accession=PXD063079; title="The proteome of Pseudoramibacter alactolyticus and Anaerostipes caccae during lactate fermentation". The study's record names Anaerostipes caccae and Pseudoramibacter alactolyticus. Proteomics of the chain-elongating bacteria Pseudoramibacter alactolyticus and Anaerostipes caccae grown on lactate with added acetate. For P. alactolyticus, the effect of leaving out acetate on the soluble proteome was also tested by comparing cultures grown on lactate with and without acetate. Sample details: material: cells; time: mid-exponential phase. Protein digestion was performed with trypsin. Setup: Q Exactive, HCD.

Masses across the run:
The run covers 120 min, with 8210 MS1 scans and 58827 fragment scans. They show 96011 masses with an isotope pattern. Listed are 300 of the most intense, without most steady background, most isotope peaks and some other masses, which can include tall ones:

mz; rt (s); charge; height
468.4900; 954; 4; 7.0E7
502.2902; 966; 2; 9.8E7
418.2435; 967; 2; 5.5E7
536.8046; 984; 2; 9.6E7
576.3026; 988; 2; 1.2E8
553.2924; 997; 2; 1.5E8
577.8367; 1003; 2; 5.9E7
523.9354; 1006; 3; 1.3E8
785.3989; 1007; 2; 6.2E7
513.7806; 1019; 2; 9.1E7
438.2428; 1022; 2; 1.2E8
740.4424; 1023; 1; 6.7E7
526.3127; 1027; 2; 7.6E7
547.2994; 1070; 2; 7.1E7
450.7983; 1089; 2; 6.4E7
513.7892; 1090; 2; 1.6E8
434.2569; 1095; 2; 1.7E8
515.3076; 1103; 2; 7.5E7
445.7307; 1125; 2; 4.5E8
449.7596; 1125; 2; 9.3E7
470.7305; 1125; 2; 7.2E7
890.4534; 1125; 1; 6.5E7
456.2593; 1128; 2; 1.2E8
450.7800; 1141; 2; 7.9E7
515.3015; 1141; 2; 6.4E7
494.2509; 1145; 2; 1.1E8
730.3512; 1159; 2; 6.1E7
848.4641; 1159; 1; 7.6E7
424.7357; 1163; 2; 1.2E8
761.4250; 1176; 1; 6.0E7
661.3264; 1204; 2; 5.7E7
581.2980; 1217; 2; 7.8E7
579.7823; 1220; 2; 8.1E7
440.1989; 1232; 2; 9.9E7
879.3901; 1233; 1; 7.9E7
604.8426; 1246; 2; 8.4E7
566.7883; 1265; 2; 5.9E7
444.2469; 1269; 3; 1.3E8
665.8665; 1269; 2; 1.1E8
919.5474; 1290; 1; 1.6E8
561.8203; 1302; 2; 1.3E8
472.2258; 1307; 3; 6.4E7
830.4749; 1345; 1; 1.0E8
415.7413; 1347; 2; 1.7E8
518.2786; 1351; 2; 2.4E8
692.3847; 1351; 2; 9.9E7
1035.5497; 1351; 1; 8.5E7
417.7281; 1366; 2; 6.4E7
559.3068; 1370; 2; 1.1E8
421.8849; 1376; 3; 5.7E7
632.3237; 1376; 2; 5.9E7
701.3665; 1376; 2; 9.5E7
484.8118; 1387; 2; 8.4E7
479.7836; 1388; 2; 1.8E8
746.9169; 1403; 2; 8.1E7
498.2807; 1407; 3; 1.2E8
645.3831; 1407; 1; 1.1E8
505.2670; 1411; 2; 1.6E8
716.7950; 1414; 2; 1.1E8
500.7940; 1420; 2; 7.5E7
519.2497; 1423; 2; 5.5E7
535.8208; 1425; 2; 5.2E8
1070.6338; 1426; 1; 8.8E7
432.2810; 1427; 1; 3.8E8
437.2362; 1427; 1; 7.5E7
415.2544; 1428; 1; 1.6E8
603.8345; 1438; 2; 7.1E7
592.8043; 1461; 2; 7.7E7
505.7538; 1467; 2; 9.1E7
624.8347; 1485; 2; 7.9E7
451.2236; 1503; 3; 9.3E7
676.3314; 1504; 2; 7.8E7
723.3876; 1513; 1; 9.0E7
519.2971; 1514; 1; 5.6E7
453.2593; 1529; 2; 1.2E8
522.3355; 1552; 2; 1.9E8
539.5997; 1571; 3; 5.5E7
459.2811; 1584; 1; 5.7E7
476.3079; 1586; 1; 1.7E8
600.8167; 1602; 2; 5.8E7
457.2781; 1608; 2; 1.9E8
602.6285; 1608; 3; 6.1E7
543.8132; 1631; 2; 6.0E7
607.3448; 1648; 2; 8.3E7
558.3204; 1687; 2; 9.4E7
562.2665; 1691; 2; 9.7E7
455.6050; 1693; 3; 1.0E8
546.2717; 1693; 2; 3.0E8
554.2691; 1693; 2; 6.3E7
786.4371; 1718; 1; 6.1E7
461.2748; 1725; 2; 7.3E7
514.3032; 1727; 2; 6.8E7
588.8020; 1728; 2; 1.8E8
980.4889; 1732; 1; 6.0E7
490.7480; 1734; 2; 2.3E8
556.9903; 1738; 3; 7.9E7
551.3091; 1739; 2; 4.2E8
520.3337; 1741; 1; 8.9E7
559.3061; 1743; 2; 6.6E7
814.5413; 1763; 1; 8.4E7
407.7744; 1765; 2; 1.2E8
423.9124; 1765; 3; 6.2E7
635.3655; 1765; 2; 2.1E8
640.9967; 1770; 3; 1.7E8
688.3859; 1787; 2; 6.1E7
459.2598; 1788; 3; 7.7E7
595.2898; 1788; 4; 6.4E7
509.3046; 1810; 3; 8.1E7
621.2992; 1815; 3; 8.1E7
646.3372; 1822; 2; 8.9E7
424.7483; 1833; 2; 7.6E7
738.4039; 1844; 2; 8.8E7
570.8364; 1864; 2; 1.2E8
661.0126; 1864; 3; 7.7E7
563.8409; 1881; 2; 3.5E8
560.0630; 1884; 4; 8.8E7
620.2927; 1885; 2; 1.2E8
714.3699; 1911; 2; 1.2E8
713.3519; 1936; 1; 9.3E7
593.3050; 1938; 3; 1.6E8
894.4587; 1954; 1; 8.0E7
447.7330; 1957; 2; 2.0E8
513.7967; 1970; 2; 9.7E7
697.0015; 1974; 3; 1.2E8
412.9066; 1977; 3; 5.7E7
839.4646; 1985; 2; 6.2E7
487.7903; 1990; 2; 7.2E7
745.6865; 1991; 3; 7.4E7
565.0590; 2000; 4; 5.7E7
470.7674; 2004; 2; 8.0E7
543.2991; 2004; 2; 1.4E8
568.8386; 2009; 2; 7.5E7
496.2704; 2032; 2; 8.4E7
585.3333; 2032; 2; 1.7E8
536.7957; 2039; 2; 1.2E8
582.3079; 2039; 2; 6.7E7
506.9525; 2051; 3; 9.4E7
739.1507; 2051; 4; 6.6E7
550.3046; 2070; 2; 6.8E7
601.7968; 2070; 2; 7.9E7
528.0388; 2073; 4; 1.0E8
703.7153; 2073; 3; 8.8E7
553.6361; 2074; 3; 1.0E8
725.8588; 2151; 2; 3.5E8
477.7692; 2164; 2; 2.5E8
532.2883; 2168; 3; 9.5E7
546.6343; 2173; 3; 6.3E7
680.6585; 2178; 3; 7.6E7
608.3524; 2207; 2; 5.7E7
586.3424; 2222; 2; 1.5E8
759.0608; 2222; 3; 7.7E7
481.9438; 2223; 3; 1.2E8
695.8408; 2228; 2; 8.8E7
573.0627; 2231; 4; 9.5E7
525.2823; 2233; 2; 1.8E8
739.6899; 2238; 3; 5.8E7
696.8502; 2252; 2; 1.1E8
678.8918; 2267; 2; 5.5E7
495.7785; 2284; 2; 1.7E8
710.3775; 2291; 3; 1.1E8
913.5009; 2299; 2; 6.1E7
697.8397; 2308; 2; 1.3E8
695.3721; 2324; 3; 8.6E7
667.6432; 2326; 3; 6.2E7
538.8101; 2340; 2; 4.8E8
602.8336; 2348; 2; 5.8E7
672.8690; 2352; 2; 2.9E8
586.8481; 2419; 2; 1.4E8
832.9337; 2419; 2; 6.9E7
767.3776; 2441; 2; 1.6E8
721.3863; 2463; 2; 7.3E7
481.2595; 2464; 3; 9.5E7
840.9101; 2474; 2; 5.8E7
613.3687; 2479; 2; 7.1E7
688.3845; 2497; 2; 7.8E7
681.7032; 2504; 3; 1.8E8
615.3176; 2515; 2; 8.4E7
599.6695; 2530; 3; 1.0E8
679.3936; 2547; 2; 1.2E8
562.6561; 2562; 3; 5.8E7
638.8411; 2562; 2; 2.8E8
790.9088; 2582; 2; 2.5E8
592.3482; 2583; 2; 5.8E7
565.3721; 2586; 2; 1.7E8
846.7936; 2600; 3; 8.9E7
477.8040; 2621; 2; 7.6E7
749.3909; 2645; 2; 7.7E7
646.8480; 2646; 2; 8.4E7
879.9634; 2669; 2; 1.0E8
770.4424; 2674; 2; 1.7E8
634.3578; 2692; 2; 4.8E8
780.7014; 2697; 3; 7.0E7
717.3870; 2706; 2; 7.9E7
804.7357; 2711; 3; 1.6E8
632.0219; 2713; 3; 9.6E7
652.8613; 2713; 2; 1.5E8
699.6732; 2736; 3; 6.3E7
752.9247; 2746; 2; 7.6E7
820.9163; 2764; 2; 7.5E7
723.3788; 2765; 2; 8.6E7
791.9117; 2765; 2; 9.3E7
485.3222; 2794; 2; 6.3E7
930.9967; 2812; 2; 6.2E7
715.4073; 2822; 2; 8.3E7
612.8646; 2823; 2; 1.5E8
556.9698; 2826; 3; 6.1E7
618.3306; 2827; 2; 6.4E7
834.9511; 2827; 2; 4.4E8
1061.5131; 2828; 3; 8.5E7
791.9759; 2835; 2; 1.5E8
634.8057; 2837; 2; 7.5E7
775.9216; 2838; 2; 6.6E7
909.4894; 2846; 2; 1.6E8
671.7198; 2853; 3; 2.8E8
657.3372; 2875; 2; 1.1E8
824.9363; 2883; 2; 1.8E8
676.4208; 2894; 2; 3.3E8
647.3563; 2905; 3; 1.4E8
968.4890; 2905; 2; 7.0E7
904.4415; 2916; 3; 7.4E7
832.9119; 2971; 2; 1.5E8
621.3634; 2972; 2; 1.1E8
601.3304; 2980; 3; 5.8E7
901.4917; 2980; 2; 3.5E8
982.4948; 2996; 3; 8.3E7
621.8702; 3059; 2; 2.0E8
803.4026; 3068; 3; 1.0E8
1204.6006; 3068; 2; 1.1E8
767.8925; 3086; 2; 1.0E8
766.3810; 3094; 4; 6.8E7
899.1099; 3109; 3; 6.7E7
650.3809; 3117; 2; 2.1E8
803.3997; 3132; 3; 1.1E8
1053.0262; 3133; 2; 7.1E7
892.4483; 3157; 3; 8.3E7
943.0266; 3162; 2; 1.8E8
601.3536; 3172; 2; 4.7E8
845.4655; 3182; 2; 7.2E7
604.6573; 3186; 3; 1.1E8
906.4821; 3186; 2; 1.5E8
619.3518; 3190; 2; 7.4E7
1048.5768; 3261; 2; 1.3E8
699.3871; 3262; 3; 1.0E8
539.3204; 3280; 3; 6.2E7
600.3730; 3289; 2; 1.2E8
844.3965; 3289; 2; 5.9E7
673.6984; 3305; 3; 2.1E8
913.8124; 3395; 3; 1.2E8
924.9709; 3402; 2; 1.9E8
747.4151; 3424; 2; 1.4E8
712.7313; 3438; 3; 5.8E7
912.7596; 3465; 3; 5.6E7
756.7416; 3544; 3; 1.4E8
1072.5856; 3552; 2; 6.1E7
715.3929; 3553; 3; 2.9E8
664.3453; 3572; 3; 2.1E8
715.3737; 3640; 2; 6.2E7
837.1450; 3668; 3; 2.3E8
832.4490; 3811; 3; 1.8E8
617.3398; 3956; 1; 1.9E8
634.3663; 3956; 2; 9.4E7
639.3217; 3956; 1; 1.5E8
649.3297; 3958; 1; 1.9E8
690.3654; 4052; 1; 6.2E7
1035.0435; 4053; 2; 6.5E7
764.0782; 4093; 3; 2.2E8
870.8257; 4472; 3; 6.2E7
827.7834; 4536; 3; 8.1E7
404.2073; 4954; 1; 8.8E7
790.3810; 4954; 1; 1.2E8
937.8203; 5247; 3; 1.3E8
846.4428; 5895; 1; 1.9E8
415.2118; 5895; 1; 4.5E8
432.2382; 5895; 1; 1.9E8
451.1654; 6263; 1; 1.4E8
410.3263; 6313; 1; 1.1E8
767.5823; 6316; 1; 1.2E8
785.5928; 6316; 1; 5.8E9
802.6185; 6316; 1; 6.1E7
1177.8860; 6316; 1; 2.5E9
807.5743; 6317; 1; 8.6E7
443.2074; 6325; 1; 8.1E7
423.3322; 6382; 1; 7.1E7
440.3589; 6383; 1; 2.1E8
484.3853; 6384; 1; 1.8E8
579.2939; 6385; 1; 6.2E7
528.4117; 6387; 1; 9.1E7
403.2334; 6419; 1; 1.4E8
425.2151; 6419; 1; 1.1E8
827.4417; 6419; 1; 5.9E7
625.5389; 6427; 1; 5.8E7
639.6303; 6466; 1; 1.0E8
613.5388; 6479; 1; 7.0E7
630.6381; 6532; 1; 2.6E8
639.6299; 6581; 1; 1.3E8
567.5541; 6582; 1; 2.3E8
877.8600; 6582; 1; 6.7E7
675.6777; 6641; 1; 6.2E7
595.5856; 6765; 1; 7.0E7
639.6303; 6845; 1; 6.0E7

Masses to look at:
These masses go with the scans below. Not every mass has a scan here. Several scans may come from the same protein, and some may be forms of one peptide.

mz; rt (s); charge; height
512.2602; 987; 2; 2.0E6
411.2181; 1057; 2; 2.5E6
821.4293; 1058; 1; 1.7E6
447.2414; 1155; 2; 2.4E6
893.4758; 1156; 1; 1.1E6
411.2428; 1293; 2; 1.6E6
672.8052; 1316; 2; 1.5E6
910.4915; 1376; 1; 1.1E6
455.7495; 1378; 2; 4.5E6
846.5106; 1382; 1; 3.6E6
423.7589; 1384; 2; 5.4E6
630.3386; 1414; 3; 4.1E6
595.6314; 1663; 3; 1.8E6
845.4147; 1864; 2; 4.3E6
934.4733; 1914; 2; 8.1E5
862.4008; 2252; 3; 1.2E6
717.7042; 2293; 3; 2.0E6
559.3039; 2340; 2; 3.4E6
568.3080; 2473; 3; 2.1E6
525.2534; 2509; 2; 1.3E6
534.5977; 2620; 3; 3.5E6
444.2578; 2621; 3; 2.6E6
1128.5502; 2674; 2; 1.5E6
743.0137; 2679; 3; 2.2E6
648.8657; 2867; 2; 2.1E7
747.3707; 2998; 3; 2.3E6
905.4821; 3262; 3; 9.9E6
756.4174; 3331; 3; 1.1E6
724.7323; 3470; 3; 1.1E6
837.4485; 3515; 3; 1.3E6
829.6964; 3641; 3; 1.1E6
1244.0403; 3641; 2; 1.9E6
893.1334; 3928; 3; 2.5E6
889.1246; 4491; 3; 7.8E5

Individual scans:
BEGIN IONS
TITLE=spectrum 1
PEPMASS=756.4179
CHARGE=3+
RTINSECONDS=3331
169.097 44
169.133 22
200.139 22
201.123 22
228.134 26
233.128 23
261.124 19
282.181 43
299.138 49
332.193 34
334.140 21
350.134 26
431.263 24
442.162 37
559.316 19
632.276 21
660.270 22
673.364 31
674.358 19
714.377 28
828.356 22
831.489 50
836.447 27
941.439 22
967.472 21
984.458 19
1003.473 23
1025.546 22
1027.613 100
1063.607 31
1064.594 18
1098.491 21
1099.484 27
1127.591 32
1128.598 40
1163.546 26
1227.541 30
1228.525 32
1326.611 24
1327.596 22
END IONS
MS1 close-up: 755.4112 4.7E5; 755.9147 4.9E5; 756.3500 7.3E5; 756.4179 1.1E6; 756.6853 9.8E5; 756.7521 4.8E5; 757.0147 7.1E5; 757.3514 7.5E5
Ion assignments: {"y8": 831.489, "y10 +PV": 1027.613, "b7": 714.377, "y4-17(2+)": 201.123}
Call: TAISQNVLYSYPVSVNILGTK (confidence 60%); or something else (confidence 40%)

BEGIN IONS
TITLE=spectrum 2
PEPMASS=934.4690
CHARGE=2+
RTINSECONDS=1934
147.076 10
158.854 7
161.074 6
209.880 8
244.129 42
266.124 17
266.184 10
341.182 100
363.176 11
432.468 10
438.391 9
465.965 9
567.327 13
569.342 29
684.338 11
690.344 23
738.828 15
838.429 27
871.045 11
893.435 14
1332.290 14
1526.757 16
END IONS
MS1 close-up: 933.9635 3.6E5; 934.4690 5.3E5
Ion assignments: no ion series assigned
Call: no reliable match

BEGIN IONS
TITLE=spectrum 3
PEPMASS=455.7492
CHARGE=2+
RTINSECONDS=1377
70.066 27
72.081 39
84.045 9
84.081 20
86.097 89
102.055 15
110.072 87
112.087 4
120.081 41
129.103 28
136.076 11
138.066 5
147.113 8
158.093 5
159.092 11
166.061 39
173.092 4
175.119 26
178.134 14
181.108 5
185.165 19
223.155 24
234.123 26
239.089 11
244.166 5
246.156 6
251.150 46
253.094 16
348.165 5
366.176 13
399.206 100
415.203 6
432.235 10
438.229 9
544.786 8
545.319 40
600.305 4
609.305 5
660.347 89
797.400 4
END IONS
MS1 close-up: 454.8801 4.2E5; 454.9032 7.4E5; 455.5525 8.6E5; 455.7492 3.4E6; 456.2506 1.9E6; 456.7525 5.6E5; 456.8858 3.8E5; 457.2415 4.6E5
Ion assignments: {"y1 +R": 175.119, "y2 +A": 246.156, "y3 +W": 432.235, "y4 +L": 545.319, "y5 +D": 660.347, "y6 +H": 797.400, "y6(2+)": 399.206, "b2 +LH": 251.150, "b3 +D": 366.176, "y1-17": 158.093, "b3-18": 348.165, "a2": 223.155, "internal HD": 253.094, "Imm-L/I": 86.097, "Imm-H": 110.072, "Imm-R-17": 112.087, "Imm-W": 159.092}
Call: LHDLWAR (confidence 99%)

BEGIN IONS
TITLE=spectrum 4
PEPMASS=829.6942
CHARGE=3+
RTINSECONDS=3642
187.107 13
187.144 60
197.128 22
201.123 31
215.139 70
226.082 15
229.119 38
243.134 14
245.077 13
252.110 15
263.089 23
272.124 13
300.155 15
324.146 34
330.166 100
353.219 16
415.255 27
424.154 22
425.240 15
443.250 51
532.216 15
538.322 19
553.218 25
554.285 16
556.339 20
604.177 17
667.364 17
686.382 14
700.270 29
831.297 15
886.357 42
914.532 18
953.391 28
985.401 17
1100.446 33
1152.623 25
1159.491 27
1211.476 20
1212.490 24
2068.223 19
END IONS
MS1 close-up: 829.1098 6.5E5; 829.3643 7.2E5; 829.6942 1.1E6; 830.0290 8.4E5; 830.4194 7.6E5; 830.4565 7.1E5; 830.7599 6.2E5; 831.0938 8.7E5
Ion assignments: {"y2 +DE": 263.089, "y5 +HNW": 700.270, "y6 +W": 886.357, "y7 +V": 985.401, "y8 +D": 1100.446, "b2 +TL": 215.139, "b3 +D": 330.166, "b4 +L": 443.250, "b5 +L": 556.339, "b10": 1159.491, "y2-18": 245.077, "y9-17": 1211.476, "b2-18": 197.128, "b4-18": 425.240, "b5-18": 538.322, "b6-18": 667.364, "a2": 187.144, "a4": 415.255, "internal LD-28": 201.123, "internal LD": 229.119, "internal LE": 243.134, "internal HN": 252.110, "internal WH": 324.146, "internal HNWD": 553.218, "y9-17 M+1": 1212.490}
Call: TLDLLEEDDDVQDVWHNWDE at M+1 (confidence 99%)

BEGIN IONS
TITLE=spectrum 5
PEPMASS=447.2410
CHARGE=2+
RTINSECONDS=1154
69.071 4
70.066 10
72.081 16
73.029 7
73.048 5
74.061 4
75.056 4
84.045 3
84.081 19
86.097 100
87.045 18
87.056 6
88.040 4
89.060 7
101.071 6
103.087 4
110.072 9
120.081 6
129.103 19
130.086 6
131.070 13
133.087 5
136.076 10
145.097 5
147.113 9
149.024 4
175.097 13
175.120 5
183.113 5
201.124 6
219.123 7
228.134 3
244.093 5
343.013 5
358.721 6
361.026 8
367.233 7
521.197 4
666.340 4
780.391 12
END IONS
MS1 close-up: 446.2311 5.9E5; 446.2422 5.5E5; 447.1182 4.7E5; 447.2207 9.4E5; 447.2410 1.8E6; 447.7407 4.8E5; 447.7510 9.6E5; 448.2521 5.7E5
Ion assignments: {"y1 +K": 147.113, "y5": 666.340, "y6 +N": 780.391, "b2 +IN": 228.134, "y1-18": 129.103, "y1-17": 130.086, "internal NENY": 521.197, "Imm-E-18": 84.045, "Imm-K-17": 84.081, "Imm-L/I": 86.097, "Imm-N": 87.056, "Imm-Y": 136.076}
Call: INENYLK (confidence 85%); or something else (confidence 15%)

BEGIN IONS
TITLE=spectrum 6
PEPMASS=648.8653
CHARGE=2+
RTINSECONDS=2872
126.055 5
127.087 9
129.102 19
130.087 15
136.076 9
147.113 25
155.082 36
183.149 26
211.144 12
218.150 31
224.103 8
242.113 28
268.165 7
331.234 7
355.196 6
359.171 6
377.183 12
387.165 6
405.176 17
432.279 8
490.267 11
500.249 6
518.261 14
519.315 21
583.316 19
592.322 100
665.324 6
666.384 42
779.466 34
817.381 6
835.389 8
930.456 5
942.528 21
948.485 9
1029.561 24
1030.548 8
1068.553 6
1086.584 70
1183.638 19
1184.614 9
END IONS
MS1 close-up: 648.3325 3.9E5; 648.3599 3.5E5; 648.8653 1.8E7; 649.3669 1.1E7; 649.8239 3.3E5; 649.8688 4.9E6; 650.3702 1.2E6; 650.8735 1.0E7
Ion assignments: {"y1 +K": 147.113, "y2 +A": 218.150, "y3 +I": 331.234, "y4 +T": 432.279, "y5 +S": 519.315, "y6 +F": 666.384, "y7 +L": 779.466, "y8 +Y": 942.528, "y9 +S": 1029.561, "y10 +G": 1086.584, "y11 +P": 1183.638, "y11(2+)": 592.322, "b2 +LP": 211.144, "b3 +G": 268.165, "b4 +S": 355.196, "b5 +Y": 518.261, "y1-18": 129.102, "y1-17": 130.087, "y11-18(2+)": 583.316, "b5-18": 500.249, "b9-18": 948.485, "a2": 183.149, "a5": 490.267, "internal PG-28": 127.087, "internal PG": 155.082, "internal PGS-18": 224.103, "internal PGS": 242.113, "internal PGSY": 405.176, "internal PGSYLF": 665.324, "Imm-Y": 136.076}
Call: LPGSYLFSTIAK (confidence 99%)

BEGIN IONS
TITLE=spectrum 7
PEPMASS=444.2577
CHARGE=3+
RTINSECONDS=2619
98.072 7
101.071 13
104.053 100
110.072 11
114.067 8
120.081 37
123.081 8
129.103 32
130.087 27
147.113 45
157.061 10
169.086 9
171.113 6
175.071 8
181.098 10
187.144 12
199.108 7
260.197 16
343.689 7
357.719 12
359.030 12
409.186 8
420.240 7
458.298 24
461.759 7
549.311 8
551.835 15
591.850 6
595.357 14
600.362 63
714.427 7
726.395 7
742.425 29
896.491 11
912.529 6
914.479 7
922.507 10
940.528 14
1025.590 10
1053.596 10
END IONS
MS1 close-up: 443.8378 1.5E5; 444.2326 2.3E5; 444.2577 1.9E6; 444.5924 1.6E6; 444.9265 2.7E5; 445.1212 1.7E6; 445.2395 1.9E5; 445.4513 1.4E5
Ion assignments: {"y1 +K": 147.113, "y2 +I": 260.197, "y4 +PT": 458.298, "y9(2+)": 551.835, "y10(2+) +P": 600.362, "b6": 726.395, "y1-18": 129.103, "y1-17": 130.087, "y10-17(2+)": 591.850, "internal PT-28": 171.113, "internal PT-18": 181.098, "internal PT": 199.108, "internal PLRDI": 595.357, "internal PLRDIF": 742.425, "Imm-M": 104.053, "Imm-F": 120.081}
Call: MPLRDIFPTIK (confidence 99%)

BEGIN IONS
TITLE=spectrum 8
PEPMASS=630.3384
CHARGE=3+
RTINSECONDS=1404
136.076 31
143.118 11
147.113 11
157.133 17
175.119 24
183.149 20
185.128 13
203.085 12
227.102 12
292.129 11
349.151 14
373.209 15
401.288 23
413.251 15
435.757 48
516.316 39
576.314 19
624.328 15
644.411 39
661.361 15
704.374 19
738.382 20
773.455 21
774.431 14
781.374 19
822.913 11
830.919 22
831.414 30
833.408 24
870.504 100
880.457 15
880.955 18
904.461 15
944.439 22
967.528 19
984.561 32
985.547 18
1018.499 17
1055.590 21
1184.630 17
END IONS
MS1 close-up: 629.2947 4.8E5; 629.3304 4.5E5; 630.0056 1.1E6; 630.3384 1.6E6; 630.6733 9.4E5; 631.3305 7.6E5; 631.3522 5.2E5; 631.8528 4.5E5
Ion assignments: {"y1 +R": 175.119, "y3 +LI": 401.288, "y4 +D": 516.316, "y5 +K": 644.411, "y6 +E": 773.455, "y7 +P": 870.504, "y7(2+)": 435.757, "y8 +N": 984.561, "y9 +A": 1055.590, "y10 +E": 1184.630, "y12(2+) +YQ": 738.382, "y14(2+) +NA": 830.919, "y15(2+) +V": 880.457, "b4": 413.251, "b5 +Y": 576.314, "b6 +Q": 704.374, "b7 +E": 833.408, "b8 +A": 904.461, "b9 +N": 1018.499, "y8-17": 967.528, "precursor-17(3+)": 624.328, "internal PE": 227.102, "internal YQ": 292.129, "internal NAY": 349.151, "Imm-Y": 136.076, "y14(2+) M+1": 831.414, "y15(2+) M+1": 880.955}
Call: KVNAYQEANPEKDLIR at M+1 (confidence 99%)

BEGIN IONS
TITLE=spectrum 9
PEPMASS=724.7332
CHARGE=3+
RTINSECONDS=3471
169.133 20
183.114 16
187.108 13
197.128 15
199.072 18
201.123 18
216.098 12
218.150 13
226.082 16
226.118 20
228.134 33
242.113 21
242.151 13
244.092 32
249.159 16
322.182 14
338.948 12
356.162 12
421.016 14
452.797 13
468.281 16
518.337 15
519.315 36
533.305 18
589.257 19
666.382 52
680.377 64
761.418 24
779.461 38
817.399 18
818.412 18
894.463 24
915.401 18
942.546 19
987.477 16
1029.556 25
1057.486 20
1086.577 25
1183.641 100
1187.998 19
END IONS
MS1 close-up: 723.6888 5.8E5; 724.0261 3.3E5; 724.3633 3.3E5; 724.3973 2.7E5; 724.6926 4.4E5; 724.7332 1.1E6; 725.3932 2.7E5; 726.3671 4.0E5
Ion assignments: {"y2 +AK": 218.150, "y5 +STI": 519.315, "y6 +F": 666.382, "y7 +L": 779.461, "y8 +Y": 942.546, "y9 +S": 1029.556, "y10 +G": 1086.577, "y11 +P": 1183.641, "b2 +IN": 228.134, "y2-17": 201.123, "b14-17(2+)": 818.412, "internal NE-28": 216.098, "internal NE-18": 226.082, "internal PGS": 242.113, "internal NE": 244.092, "internal YLKL": 518.337}
Call: INENYLKLPGSYLFSTIAK at M+1 (confidence 98%)

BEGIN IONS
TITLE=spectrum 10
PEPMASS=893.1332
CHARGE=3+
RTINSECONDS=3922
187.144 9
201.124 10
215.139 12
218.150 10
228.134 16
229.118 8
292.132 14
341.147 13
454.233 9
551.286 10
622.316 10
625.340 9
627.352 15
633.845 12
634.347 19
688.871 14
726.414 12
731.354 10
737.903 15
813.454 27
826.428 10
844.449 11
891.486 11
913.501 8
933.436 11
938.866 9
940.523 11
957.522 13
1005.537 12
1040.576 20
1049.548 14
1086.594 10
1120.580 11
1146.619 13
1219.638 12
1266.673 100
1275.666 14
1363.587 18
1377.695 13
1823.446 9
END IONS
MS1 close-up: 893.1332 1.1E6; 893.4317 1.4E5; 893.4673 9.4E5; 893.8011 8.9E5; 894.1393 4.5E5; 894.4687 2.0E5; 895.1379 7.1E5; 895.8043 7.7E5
Ion assignments: {"y2 +AK": 218.150, "y5 +FYV": 627.352, "y6 +V": 726.414, "y7 +S": 813.454, "y9 +NL": 1040.576, "y11 +PE": 1266.673, "y11(2+)": 633.845, "b2 +LN": 228.134, "b8": 844.449, "b9 +I": 957.522, "b10 +Y": 1120.580, "y2-17": 201.124, "y12-17": 1377.695, "y12-18(2+)": 688.871, "b8-18": 826.428, "internal YQ": 292.132, "internal PEN": 341.147, "internal PENL": 454.233}
Call: LNSLSSLEIYYQPENLSVFYVAK (confidence 90%)

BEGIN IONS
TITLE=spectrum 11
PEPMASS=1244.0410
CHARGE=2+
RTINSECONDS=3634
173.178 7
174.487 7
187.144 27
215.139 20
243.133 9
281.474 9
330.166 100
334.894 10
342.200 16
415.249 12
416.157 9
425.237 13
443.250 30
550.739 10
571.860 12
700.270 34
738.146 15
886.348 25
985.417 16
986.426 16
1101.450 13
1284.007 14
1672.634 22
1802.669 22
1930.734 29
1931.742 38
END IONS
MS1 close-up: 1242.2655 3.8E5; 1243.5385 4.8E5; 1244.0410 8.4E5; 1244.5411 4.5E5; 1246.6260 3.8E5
Ion assignments: {"y5": 700.270, "y6 +W": 886.348, "y7 +V": 985.417, "y15": 1930.734, "b2 +TL": 215.139, "b3 +D": 330.166, "b4 +L": 443.250, "b4-18": 425.237, "a2": 187.144, "internal LE": 243.133, "internal LDL": 342.200, "internal NWD": 416.157, "y7 M+1": 986.426, "y15 M+1": 1931.742}
Call: TLDLLEEDDDVQDVWHNWDE at M+1 (confidence 90%)

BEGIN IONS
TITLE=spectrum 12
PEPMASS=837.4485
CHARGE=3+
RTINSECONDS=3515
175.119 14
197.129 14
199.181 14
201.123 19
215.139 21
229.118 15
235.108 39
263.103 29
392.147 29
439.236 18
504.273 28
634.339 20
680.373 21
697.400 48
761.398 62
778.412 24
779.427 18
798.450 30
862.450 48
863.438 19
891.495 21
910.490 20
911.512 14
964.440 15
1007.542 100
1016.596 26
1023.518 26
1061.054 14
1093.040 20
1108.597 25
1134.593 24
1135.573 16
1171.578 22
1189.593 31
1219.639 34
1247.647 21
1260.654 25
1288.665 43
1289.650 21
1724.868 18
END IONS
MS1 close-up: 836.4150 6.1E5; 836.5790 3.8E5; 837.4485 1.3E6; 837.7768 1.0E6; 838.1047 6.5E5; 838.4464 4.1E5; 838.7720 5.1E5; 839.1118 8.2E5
Ion assignments: {"y6": 634.339, "y8 +YI": 910.490, "y9 +P": 1007.542, "y9(2+)": 504.273, "y10 +T": 1108.597, "b2 +DF": 263.103, "b3 +E": 392.147, "b11": 1189.593, "b12 +V": 1288.665, "y2-17": 201.123, "b11-18": 1171.578, "a2": 235.108, "a12": 1260.654}
Call: DFEISARPSVSVLTPYIESSLAK at M+1 (confidence 90%)

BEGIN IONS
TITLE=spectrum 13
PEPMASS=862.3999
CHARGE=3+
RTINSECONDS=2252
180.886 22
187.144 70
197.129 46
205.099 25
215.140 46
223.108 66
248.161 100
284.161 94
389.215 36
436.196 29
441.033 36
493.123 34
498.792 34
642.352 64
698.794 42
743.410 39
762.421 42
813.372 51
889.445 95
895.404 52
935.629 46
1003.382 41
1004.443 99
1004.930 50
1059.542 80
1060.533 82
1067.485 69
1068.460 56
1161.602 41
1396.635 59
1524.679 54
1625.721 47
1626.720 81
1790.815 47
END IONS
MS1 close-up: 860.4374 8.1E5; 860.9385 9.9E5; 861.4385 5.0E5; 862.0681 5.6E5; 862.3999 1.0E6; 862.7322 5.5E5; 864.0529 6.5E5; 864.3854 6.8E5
Ion assignments: {"y2 +TK": 248.161, "y9": 1067.485, "y12 +TEV": 1396.635, "y14 +GA": 1524.679, "y15 +T": 1625.721, "y15(2+)": 813.372, "b2 +IT": 215.140, "b2-18": 197.129, "b3-18": 284.161, "a2": 187.144, "y15 M+1": 1626.720}
Call: ITSYISMYTGATEVC[+57.0215]TDKEADTK at M+1 (confidence 90%)

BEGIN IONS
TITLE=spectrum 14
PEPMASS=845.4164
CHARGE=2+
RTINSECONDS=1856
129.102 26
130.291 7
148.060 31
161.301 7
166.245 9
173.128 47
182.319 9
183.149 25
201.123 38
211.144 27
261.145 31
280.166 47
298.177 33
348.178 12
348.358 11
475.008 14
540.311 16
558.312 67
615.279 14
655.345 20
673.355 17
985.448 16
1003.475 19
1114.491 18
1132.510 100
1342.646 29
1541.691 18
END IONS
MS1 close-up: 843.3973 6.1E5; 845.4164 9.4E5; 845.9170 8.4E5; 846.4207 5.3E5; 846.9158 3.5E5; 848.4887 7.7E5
Ion assignments: {"y1 +E": 148.060, "y2 +L": 261.145, "y3 +S": 348.178, "y5 +PL": 558.312, "b7": 673.355, "b10 +SNE": 1003.475, "b11 +E": 1132.510, "b12(2+) +P": 615.279, "b13 +L": 1342.646, "b7-18": 655.345, "b10-18": 985.448, "b11-18": 1114.491, "internal SI-28": 173.128, "internal PL-28": 183.149, "internal SI": 201.123, "internal PL": 211.144, "internal PLS-18": 280.166, "internal PLS": 298.177}
Call: AKDGTSISNEEPLSLE (confidence 90%)

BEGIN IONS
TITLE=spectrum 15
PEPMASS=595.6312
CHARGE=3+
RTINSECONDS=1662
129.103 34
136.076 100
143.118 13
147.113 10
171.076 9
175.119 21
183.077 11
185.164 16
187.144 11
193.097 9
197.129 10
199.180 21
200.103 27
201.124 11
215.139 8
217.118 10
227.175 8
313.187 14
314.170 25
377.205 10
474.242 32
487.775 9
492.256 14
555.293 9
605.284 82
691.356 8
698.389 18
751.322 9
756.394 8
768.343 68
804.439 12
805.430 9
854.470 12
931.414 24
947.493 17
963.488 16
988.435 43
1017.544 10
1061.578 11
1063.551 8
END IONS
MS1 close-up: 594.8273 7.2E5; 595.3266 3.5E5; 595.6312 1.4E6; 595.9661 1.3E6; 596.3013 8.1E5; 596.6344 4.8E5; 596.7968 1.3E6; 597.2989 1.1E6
Ion assignments: {"y1 +R": 175.119, "y4 +NNA": 474.242, "y5 +M": 605.284, "y6 +Y": 768.343, "y7 +Y": 931.414, "y8 +G": 988.435, "b2 +AQ": 200.103, "b3 +L": 313.187, "b6 +KEQ": 698.389, "b8 +VG": 854.470, "b9 +Y": 1017.544, "y6-17": 751.322, "b2-17": 183.077, "Imm-Y": 136.076}
Call: AQLKEQVGYYMNNAR (confidence 99%)

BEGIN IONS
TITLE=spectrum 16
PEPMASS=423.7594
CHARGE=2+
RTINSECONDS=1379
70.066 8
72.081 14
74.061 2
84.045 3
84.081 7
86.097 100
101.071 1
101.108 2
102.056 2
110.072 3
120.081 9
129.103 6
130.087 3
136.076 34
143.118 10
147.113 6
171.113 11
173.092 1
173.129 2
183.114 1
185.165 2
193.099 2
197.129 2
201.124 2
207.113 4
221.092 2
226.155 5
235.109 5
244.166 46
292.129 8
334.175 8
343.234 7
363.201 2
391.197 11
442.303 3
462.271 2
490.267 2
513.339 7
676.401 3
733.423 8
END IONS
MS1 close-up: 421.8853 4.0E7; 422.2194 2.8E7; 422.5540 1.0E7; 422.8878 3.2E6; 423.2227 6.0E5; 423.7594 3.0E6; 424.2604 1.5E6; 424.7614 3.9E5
Ion assignments: {"y1 +K": 147.113, "y2 +P": 244.166, "y3 +V": 343.234, "y4 +V": 442.303, "y5 +A": 513.339, "y6 +Y": 676.401, "y7 +G": 733.423, "b2 +LG": 171.113, "b3 +Y": 334.175, "y1-18": 129.103, "y1-17": 130.087, "y2-18": 226.155, "a2": 143.118, "internal GY-28": 193.099, "internal VP": 197.129, "internal YA-28": 207.113, "internal GY": 221.092, "internal YA": 235.109, "internal GYA": 292.129, "internal GYAV": 391.197, "Imm-P": 70.066, "Imm-V": 72.081, "Imm-K-17": 84.081, "Imm-L/I": 86.097, "Imm-K": 101.108, "Imm-Y": 136.076}
Call: LGYAVVPK (confidence 99%)

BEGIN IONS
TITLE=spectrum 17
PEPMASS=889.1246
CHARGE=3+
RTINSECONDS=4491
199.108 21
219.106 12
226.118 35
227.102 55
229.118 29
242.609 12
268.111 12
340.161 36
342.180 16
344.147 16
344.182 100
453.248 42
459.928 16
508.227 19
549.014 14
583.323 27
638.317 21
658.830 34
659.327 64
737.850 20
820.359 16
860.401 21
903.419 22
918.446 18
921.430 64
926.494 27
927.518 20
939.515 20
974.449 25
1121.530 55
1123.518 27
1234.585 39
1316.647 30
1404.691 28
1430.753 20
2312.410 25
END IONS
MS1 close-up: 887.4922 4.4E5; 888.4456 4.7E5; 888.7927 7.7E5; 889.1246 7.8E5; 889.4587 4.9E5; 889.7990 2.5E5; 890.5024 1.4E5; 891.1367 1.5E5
Ion assignments: {"y8": 974.449, "y9 +F": 1121.530, "y10 +I": 1234.585, "y12 +GL": 1404.691, "b7": 638.317, "b10 +PEG": 921.430, "b14": 1316.647, "b10-18": 903.419}
Call: IPAPSGDPEGPLQGLIFDSIYDAYK at M+2 (confidence 90%)

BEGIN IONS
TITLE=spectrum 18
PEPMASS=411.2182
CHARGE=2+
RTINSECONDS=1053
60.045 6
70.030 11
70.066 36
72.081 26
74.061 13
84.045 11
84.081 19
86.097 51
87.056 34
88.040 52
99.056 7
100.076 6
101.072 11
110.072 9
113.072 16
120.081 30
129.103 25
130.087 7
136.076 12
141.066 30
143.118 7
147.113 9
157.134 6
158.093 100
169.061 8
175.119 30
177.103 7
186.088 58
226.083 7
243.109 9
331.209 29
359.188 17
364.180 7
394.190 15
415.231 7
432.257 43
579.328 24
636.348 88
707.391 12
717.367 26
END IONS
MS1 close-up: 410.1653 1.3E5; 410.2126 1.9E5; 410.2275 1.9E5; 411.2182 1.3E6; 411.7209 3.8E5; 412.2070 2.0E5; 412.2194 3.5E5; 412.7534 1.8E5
Ion assignments: {"y1 +R": 175.119, "y3 +GV": 331.209, "y4 +T": 432.257, "y5 +F": 579.328, "y6 +G": 636.348, "y7 +A": 707.391, "b2 +NA": 186.088, "b3 +G": 243.109, "y4-17": 415.231, "b2-17": 169.061, "b3-17": 226.083, "a1": 87.056, "a2": 158.093, "Imm-V": 72.081, "Imm-T": 74.061, "Imm-F": 120.081}
Call: NAGFTGVR (confidence 99%)

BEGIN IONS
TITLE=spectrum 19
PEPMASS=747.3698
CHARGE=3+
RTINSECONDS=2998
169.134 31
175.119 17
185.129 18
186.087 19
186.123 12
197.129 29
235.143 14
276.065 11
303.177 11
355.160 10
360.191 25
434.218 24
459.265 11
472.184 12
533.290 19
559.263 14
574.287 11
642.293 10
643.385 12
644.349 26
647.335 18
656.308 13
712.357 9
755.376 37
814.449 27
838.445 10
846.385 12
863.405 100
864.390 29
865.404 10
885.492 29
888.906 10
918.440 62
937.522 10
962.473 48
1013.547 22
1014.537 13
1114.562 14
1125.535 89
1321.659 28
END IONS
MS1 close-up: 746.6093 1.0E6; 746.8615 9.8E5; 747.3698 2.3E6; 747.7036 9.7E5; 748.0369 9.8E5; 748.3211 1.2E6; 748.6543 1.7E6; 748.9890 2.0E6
Ion assignments: {"y1 +R": 175.119, "y3 +AG": 303.177, "y4 +M": 434.218, "y5 +V": 533.290, "y6 +N": 647.335, "y8 +DT": 863.405, "y9 +V": 962.473, "y10 +Y": 1125.535, "y12 +PV": 1321.659, "b2 +IA": 185.129, "b6": 656.308, "b7 +V": 755.376, "b8 +Y": 918.440, "b10 +PV": 1114.562, "y8-17": 846.385, "internal PV-28": 169.134, "internal PV": 197.129, "internal C[+57.0215]D": 276.065, "internal PVY": 360.191, "internal VC[+57.0215]DP": 472.184, "internal PVYVD": 574.287}
Call: IAVC[+57.0215]DPVYPVYVDTNVMAGR at M+1 (confidence 99%)

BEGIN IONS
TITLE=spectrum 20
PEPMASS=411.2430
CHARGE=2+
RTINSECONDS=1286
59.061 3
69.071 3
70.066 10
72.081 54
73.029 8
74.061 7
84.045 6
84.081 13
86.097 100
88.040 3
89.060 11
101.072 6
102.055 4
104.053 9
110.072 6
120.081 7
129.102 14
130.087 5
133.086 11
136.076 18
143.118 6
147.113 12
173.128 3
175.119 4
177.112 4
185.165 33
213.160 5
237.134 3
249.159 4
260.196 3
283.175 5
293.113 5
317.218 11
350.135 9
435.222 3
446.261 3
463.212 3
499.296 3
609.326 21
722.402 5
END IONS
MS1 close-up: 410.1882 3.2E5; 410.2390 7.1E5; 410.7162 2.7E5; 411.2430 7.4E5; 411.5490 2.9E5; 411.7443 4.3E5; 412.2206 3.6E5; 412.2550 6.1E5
Ion assignments: {"y1 +K": 147.113, "y2 +L": 260.196, "y3 +G": 317.218, "y4 +E": 446.261, "y5 +Y": 609.326, "y6 +I": 722.402, "b2 +VI": 213.160, "y1-18": 129.102, "y1-17": 130.087, "a2": 185.165, "internal YE": 293.113, "internal YEG": 350.135, "Imm-V": 72.081, "Imm-E-18": 84.045, "Imm-K-17": 84.081, "Imm-L/I": 86.097, "Imm-E": 102.055, "Imm-Y": 136.076}
Call: VIYEGLK (confidence 99%)

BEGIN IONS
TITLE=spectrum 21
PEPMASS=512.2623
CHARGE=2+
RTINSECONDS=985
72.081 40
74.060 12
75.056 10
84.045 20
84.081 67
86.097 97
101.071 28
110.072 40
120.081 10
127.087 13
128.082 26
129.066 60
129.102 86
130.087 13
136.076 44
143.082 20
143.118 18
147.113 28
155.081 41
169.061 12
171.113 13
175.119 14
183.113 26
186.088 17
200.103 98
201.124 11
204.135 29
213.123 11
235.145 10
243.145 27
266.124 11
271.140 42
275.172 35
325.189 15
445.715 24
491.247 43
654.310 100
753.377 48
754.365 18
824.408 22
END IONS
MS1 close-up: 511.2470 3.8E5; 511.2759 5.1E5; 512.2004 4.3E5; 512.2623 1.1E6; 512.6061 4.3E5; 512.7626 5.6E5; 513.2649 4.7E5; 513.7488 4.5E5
Ion assignments: {"y1 +K": 147.113, "y2 +G": 204.135, "y3 +A": 275.172, "y5 +SE": 491.247, "y6 +Y": 654.310, "y7 +V": 753.377, "y8 +A": 824.408, "b2 +AG": 129.066, "b3 +A": 200.103, "b4 +A": 271.140, "y1-18": 129.102, "y1-17": 130.087, "a2": 101.071, "a4": 243.145, "internal AA": 143.082, "internal AV-28": 143.118, "internal AV": 171.113, "Imm-V": 72.081, "Imm-E-18": 84.045, "Imm-K-17": 84.081, "Imm-Y": 136.076}
Call: AGAAVYSEAGK (confidence 99%)

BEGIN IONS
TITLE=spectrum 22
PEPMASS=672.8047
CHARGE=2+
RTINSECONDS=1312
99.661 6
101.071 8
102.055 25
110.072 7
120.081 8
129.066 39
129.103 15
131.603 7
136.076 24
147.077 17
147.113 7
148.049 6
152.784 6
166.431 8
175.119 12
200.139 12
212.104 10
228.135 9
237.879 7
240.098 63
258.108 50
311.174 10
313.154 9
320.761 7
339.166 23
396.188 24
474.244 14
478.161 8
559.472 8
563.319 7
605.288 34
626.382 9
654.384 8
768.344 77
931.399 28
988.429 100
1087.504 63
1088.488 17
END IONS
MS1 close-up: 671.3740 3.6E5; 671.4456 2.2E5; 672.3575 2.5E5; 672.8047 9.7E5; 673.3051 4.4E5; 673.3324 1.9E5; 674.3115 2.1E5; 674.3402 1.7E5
Compared with scan 15, this peptide measures about 440.28 Da lighter. Recurring here: that scan's y1, y4, y5, y6, y7 and y8. Shifted by that mass: that scan's b6 to 258.108 (b2 here).
Ion assignments: {"y1 +R": 175.119, "y4 +NNA": 474.244, "y5 +M": 605.288, "y6 +Y": 768.344, "y7 +Y": 931.399, "y8 +G": 988.429, "y9 +V": 1087.504, "b2 +EQ": 258.108, "b2-18": 240.098, "b3-18": 339.166, "b4-18": 396.188, "a1": 102.055, "internal QV-28": 200.139, "internal QV": 228.135, "Imm-Q": 101.071, "Imm-Y": 136.076}
Call: EQVGYYMNNAR (confidence 99%)

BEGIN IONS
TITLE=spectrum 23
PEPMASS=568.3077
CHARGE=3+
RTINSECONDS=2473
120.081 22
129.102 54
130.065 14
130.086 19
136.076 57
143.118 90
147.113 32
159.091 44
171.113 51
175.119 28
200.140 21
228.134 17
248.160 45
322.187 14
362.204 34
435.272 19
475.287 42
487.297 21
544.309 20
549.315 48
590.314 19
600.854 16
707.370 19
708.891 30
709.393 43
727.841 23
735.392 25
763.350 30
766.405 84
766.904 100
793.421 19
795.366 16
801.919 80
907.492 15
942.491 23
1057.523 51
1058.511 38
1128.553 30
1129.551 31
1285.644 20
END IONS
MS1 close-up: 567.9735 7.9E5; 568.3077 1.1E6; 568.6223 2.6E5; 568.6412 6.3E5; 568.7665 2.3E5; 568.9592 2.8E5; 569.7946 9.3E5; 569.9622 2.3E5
Ion assignments: no ion series assigned
Call: no confident match

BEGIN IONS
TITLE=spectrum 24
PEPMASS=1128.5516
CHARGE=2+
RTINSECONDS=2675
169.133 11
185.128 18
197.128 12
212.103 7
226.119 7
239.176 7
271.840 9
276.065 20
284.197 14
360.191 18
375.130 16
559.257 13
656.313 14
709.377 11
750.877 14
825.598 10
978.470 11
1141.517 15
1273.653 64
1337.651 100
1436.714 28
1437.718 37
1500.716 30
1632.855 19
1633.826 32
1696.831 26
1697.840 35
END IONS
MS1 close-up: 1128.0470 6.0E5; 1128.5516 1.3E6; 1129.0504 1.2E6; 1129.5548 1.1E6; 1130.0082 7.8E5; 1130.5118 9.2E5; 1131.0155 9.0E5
Ion assignments: {"y9": 978.470, "y10 +Y": 1141.517, "y12 +PV": 1337.651, "y13 +Y": 1500.716, "y15 +PV": 1696.831, "b2 +IA": 185.128, "b3 +V": 284.197, "b5 +C[+57.0215]D": 559.257, "b6 +P": 656.313, "y12-64": 1273.653, "y13-64": 1436.714, "internal PV-28": 169.133, "internal PV": 197.128, "internal C[+57.0215]D": 276.065, "internal PVY": 360.191, "y13-64 M+1": 1437.718, "y15 M+1": 1697.840}
Call: IAVC[+57.0215]DPVYPVYVDTNVM[+15.9949]AGR at M+1 (confidence 90%)

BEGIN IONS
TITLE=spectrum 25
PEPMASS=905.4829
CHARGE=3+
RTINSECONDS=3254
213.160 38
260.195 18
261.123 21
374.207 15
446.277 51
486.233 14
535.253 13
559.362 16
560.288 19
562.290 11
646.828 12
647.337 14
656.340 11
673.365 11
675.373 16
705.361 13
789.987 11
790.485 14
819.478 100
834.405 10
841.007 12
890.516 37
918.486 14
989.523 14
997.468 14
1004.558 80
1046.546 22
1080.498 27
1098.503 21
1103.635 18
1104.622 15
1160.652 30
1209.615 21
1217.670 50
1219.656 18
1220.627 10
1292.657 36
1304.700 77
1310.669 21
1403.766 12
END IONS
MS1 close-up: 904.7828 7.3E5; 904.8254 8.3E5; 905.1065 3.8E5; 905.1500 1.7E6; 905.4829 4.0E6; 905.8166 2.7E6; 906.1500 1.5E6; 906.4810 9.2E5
Ion assignments: {"y2 +LK": 260.195, "y3 +W": 446.277, "y4 +I": 559.362, "y6 +PY": 819.478, "y7 +A": 890.516, "y8 +N": 1004.558, "y9 +V": 1103.635, "y10 +G": 1160.652, "y11 +G": 1217.670, "y12 +S": 1304.700, "y13 +V": 1403.766, "b2 +VI": 213.160, "b5 +YEG": 562.290, "b6 +L": 675.373, "b8 +KD": 918.486, "b9 +A": 989.523, "b10 +G": 1046.546, "b11 +Y": 1209.615, "b12 +T": 1310.669, "b13(2+) +V": 705.361, "b12-18": 1292.657, "b12-18(2+)": 646.828, "internal PY": 261.123, "internal PYI": 374.207, "internal PYIW": 560.288}
Call: VIYEGLKDAGYTVSGGVNAPYIWLK at M+1 (confidence 99%)

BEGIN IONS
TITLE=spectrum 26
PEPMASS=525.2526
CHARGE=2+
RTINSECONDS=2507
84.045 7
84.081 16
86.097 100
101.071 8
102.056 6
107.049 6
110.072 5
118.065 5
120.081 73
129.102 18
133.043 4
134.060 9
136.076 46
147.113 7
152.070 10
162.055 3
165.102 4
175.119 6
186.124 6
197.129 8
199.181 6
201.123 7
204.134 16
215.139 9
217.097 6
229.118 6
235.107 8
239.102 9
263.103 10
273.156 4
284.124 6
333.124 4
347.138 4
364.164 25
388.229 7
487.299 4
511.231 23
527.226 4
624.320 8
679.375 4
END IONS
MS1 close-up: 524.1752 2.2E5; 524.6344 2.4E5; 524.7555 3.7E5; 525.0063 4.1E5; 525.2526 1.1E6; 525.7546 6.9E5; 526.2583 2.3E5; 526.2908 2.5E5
Ion assignments: no ion series assigned
Call: not identified

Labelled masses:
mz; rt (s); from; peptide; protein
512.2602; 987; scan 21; AGAAVYSEAGK; dapL
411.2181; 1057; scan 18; NAGFTGVR; dapL
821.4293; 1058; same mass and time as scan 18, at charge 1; NAGFTGVR; dapL
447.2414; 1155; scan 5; INENYLK; dapL
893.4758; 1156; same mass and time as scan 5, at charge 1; INENYLK; dapL
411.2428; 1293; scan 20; VIYEGLK; dapL
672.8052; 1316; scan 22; EQVGYYMNNAR; dapL
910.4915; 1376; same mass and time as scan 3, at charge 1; LHDLWAR; dapL
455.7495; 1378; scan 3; LHDLWAR; dapL
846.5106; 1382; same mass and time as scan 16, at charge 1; LGYAVVPK; dapL
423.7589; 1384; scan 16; LGYAVVPK; dapL
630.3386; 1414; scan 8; KVNAYQEANPEKDLIR at M+1; dapL
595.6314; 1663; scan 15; AQLKEQVGYYMNNAR; dapL
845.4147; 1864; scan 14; AKDGTSISNEEPLSLE; Uncharacterized protein (B0MDE6)
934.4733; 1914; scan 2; unknown; -
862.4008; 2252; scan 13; ITSYISMYTGATEVC[+57.0215]TDKEADTK at M+1; Putative iron-sulfur cluster-binding protein (E6MKD7)
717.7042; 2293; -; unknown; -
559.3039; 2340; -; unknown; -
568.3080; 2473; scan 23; unknown; -
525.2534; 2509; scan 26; unknown; -
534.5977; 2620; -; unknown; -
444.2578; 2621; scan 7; MPLRDIFPTIK; Putative iron-sulfur cluster-binding protein (E6MKD7)
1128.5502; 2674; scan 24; IAVC[+57.0215]DPVYPVYVDTNVM[+15.9949]AGR at M+1; dapL
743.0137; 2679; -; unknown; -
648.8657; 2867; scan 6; LPGSYLFSTIAK; dapL
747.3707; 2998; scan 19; IAVC[+57.0215]DPVYPVYVDTNVMAGR at M+1; dapL
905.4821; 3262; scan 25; VIYEGLKDAGYTVSGGVNAPYIWLK at M+1; dapL
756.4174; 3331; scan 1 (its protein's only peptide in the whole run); TAISQNVLYSYPVSVNILGTK (uncertain); General secretion pathway, M protein (B0MCL2), if the peptide is right (rests on one peptide)
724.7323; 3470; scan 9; INENYLKLPGSYLFSTIAK at M+1; dapL
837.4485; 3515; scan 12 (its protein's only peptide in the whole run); DFEISARPSVSVLTPYIESSLAK at M+1; General secretion pathway, M protein (B0MCL2) (rests on one peptide)
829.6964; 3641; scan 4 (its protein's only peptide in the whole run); TLDLLEEDDDVQDVWHNWDE at M+1; Probable transcriptional regulatory protein ANACAC_01279 (B0MCI8) (rests on one peptide)
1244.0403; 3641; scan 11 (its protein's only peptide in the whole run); TLDLLEEDDDVQDVWHNWDE at M+1; Probable transcriptional regulatory protein ANACAC_01279 (B0MCI8) (rests on one peptide)
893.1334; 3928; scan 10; LNSLSSLEIYYQPENLSVFYVAK; Uncharacterized protein (B0MDE6)
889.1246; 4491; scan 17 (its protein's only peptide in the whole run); IPAPSGDPEGPLQGLIFDSIYDAYK at M+2; lepA (rests on one peptide)

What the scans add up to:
- Scans 3, 5, 6, 8, 9, 15, 16, 18, 19, 20, 21, 22, 24 and 25: 13 peptides of LL-diaminopimelate aminotransferase (dapL, B0M8Z2, Anaerostipes caccae). These scans cover residues 4-38, 125-144, 251-266, 275-281 and 297-347 of its 404 residues.
- Scans 7 and 13: 2 peptides of Putative iron-sulfur cluster-binding protein (HMP0721_2473, E6MKD7, Pseudoramibacter alactolyticus). These scans cover residues 268-290 and 463-473 of its 724 residues.
- Scans 10 and 14: 2 peptides of Uncharacterized protein (ANACAC_01589, B0MDE6, Anaerostipes caccae). These scans cover residues 34-72 of its 72 residues.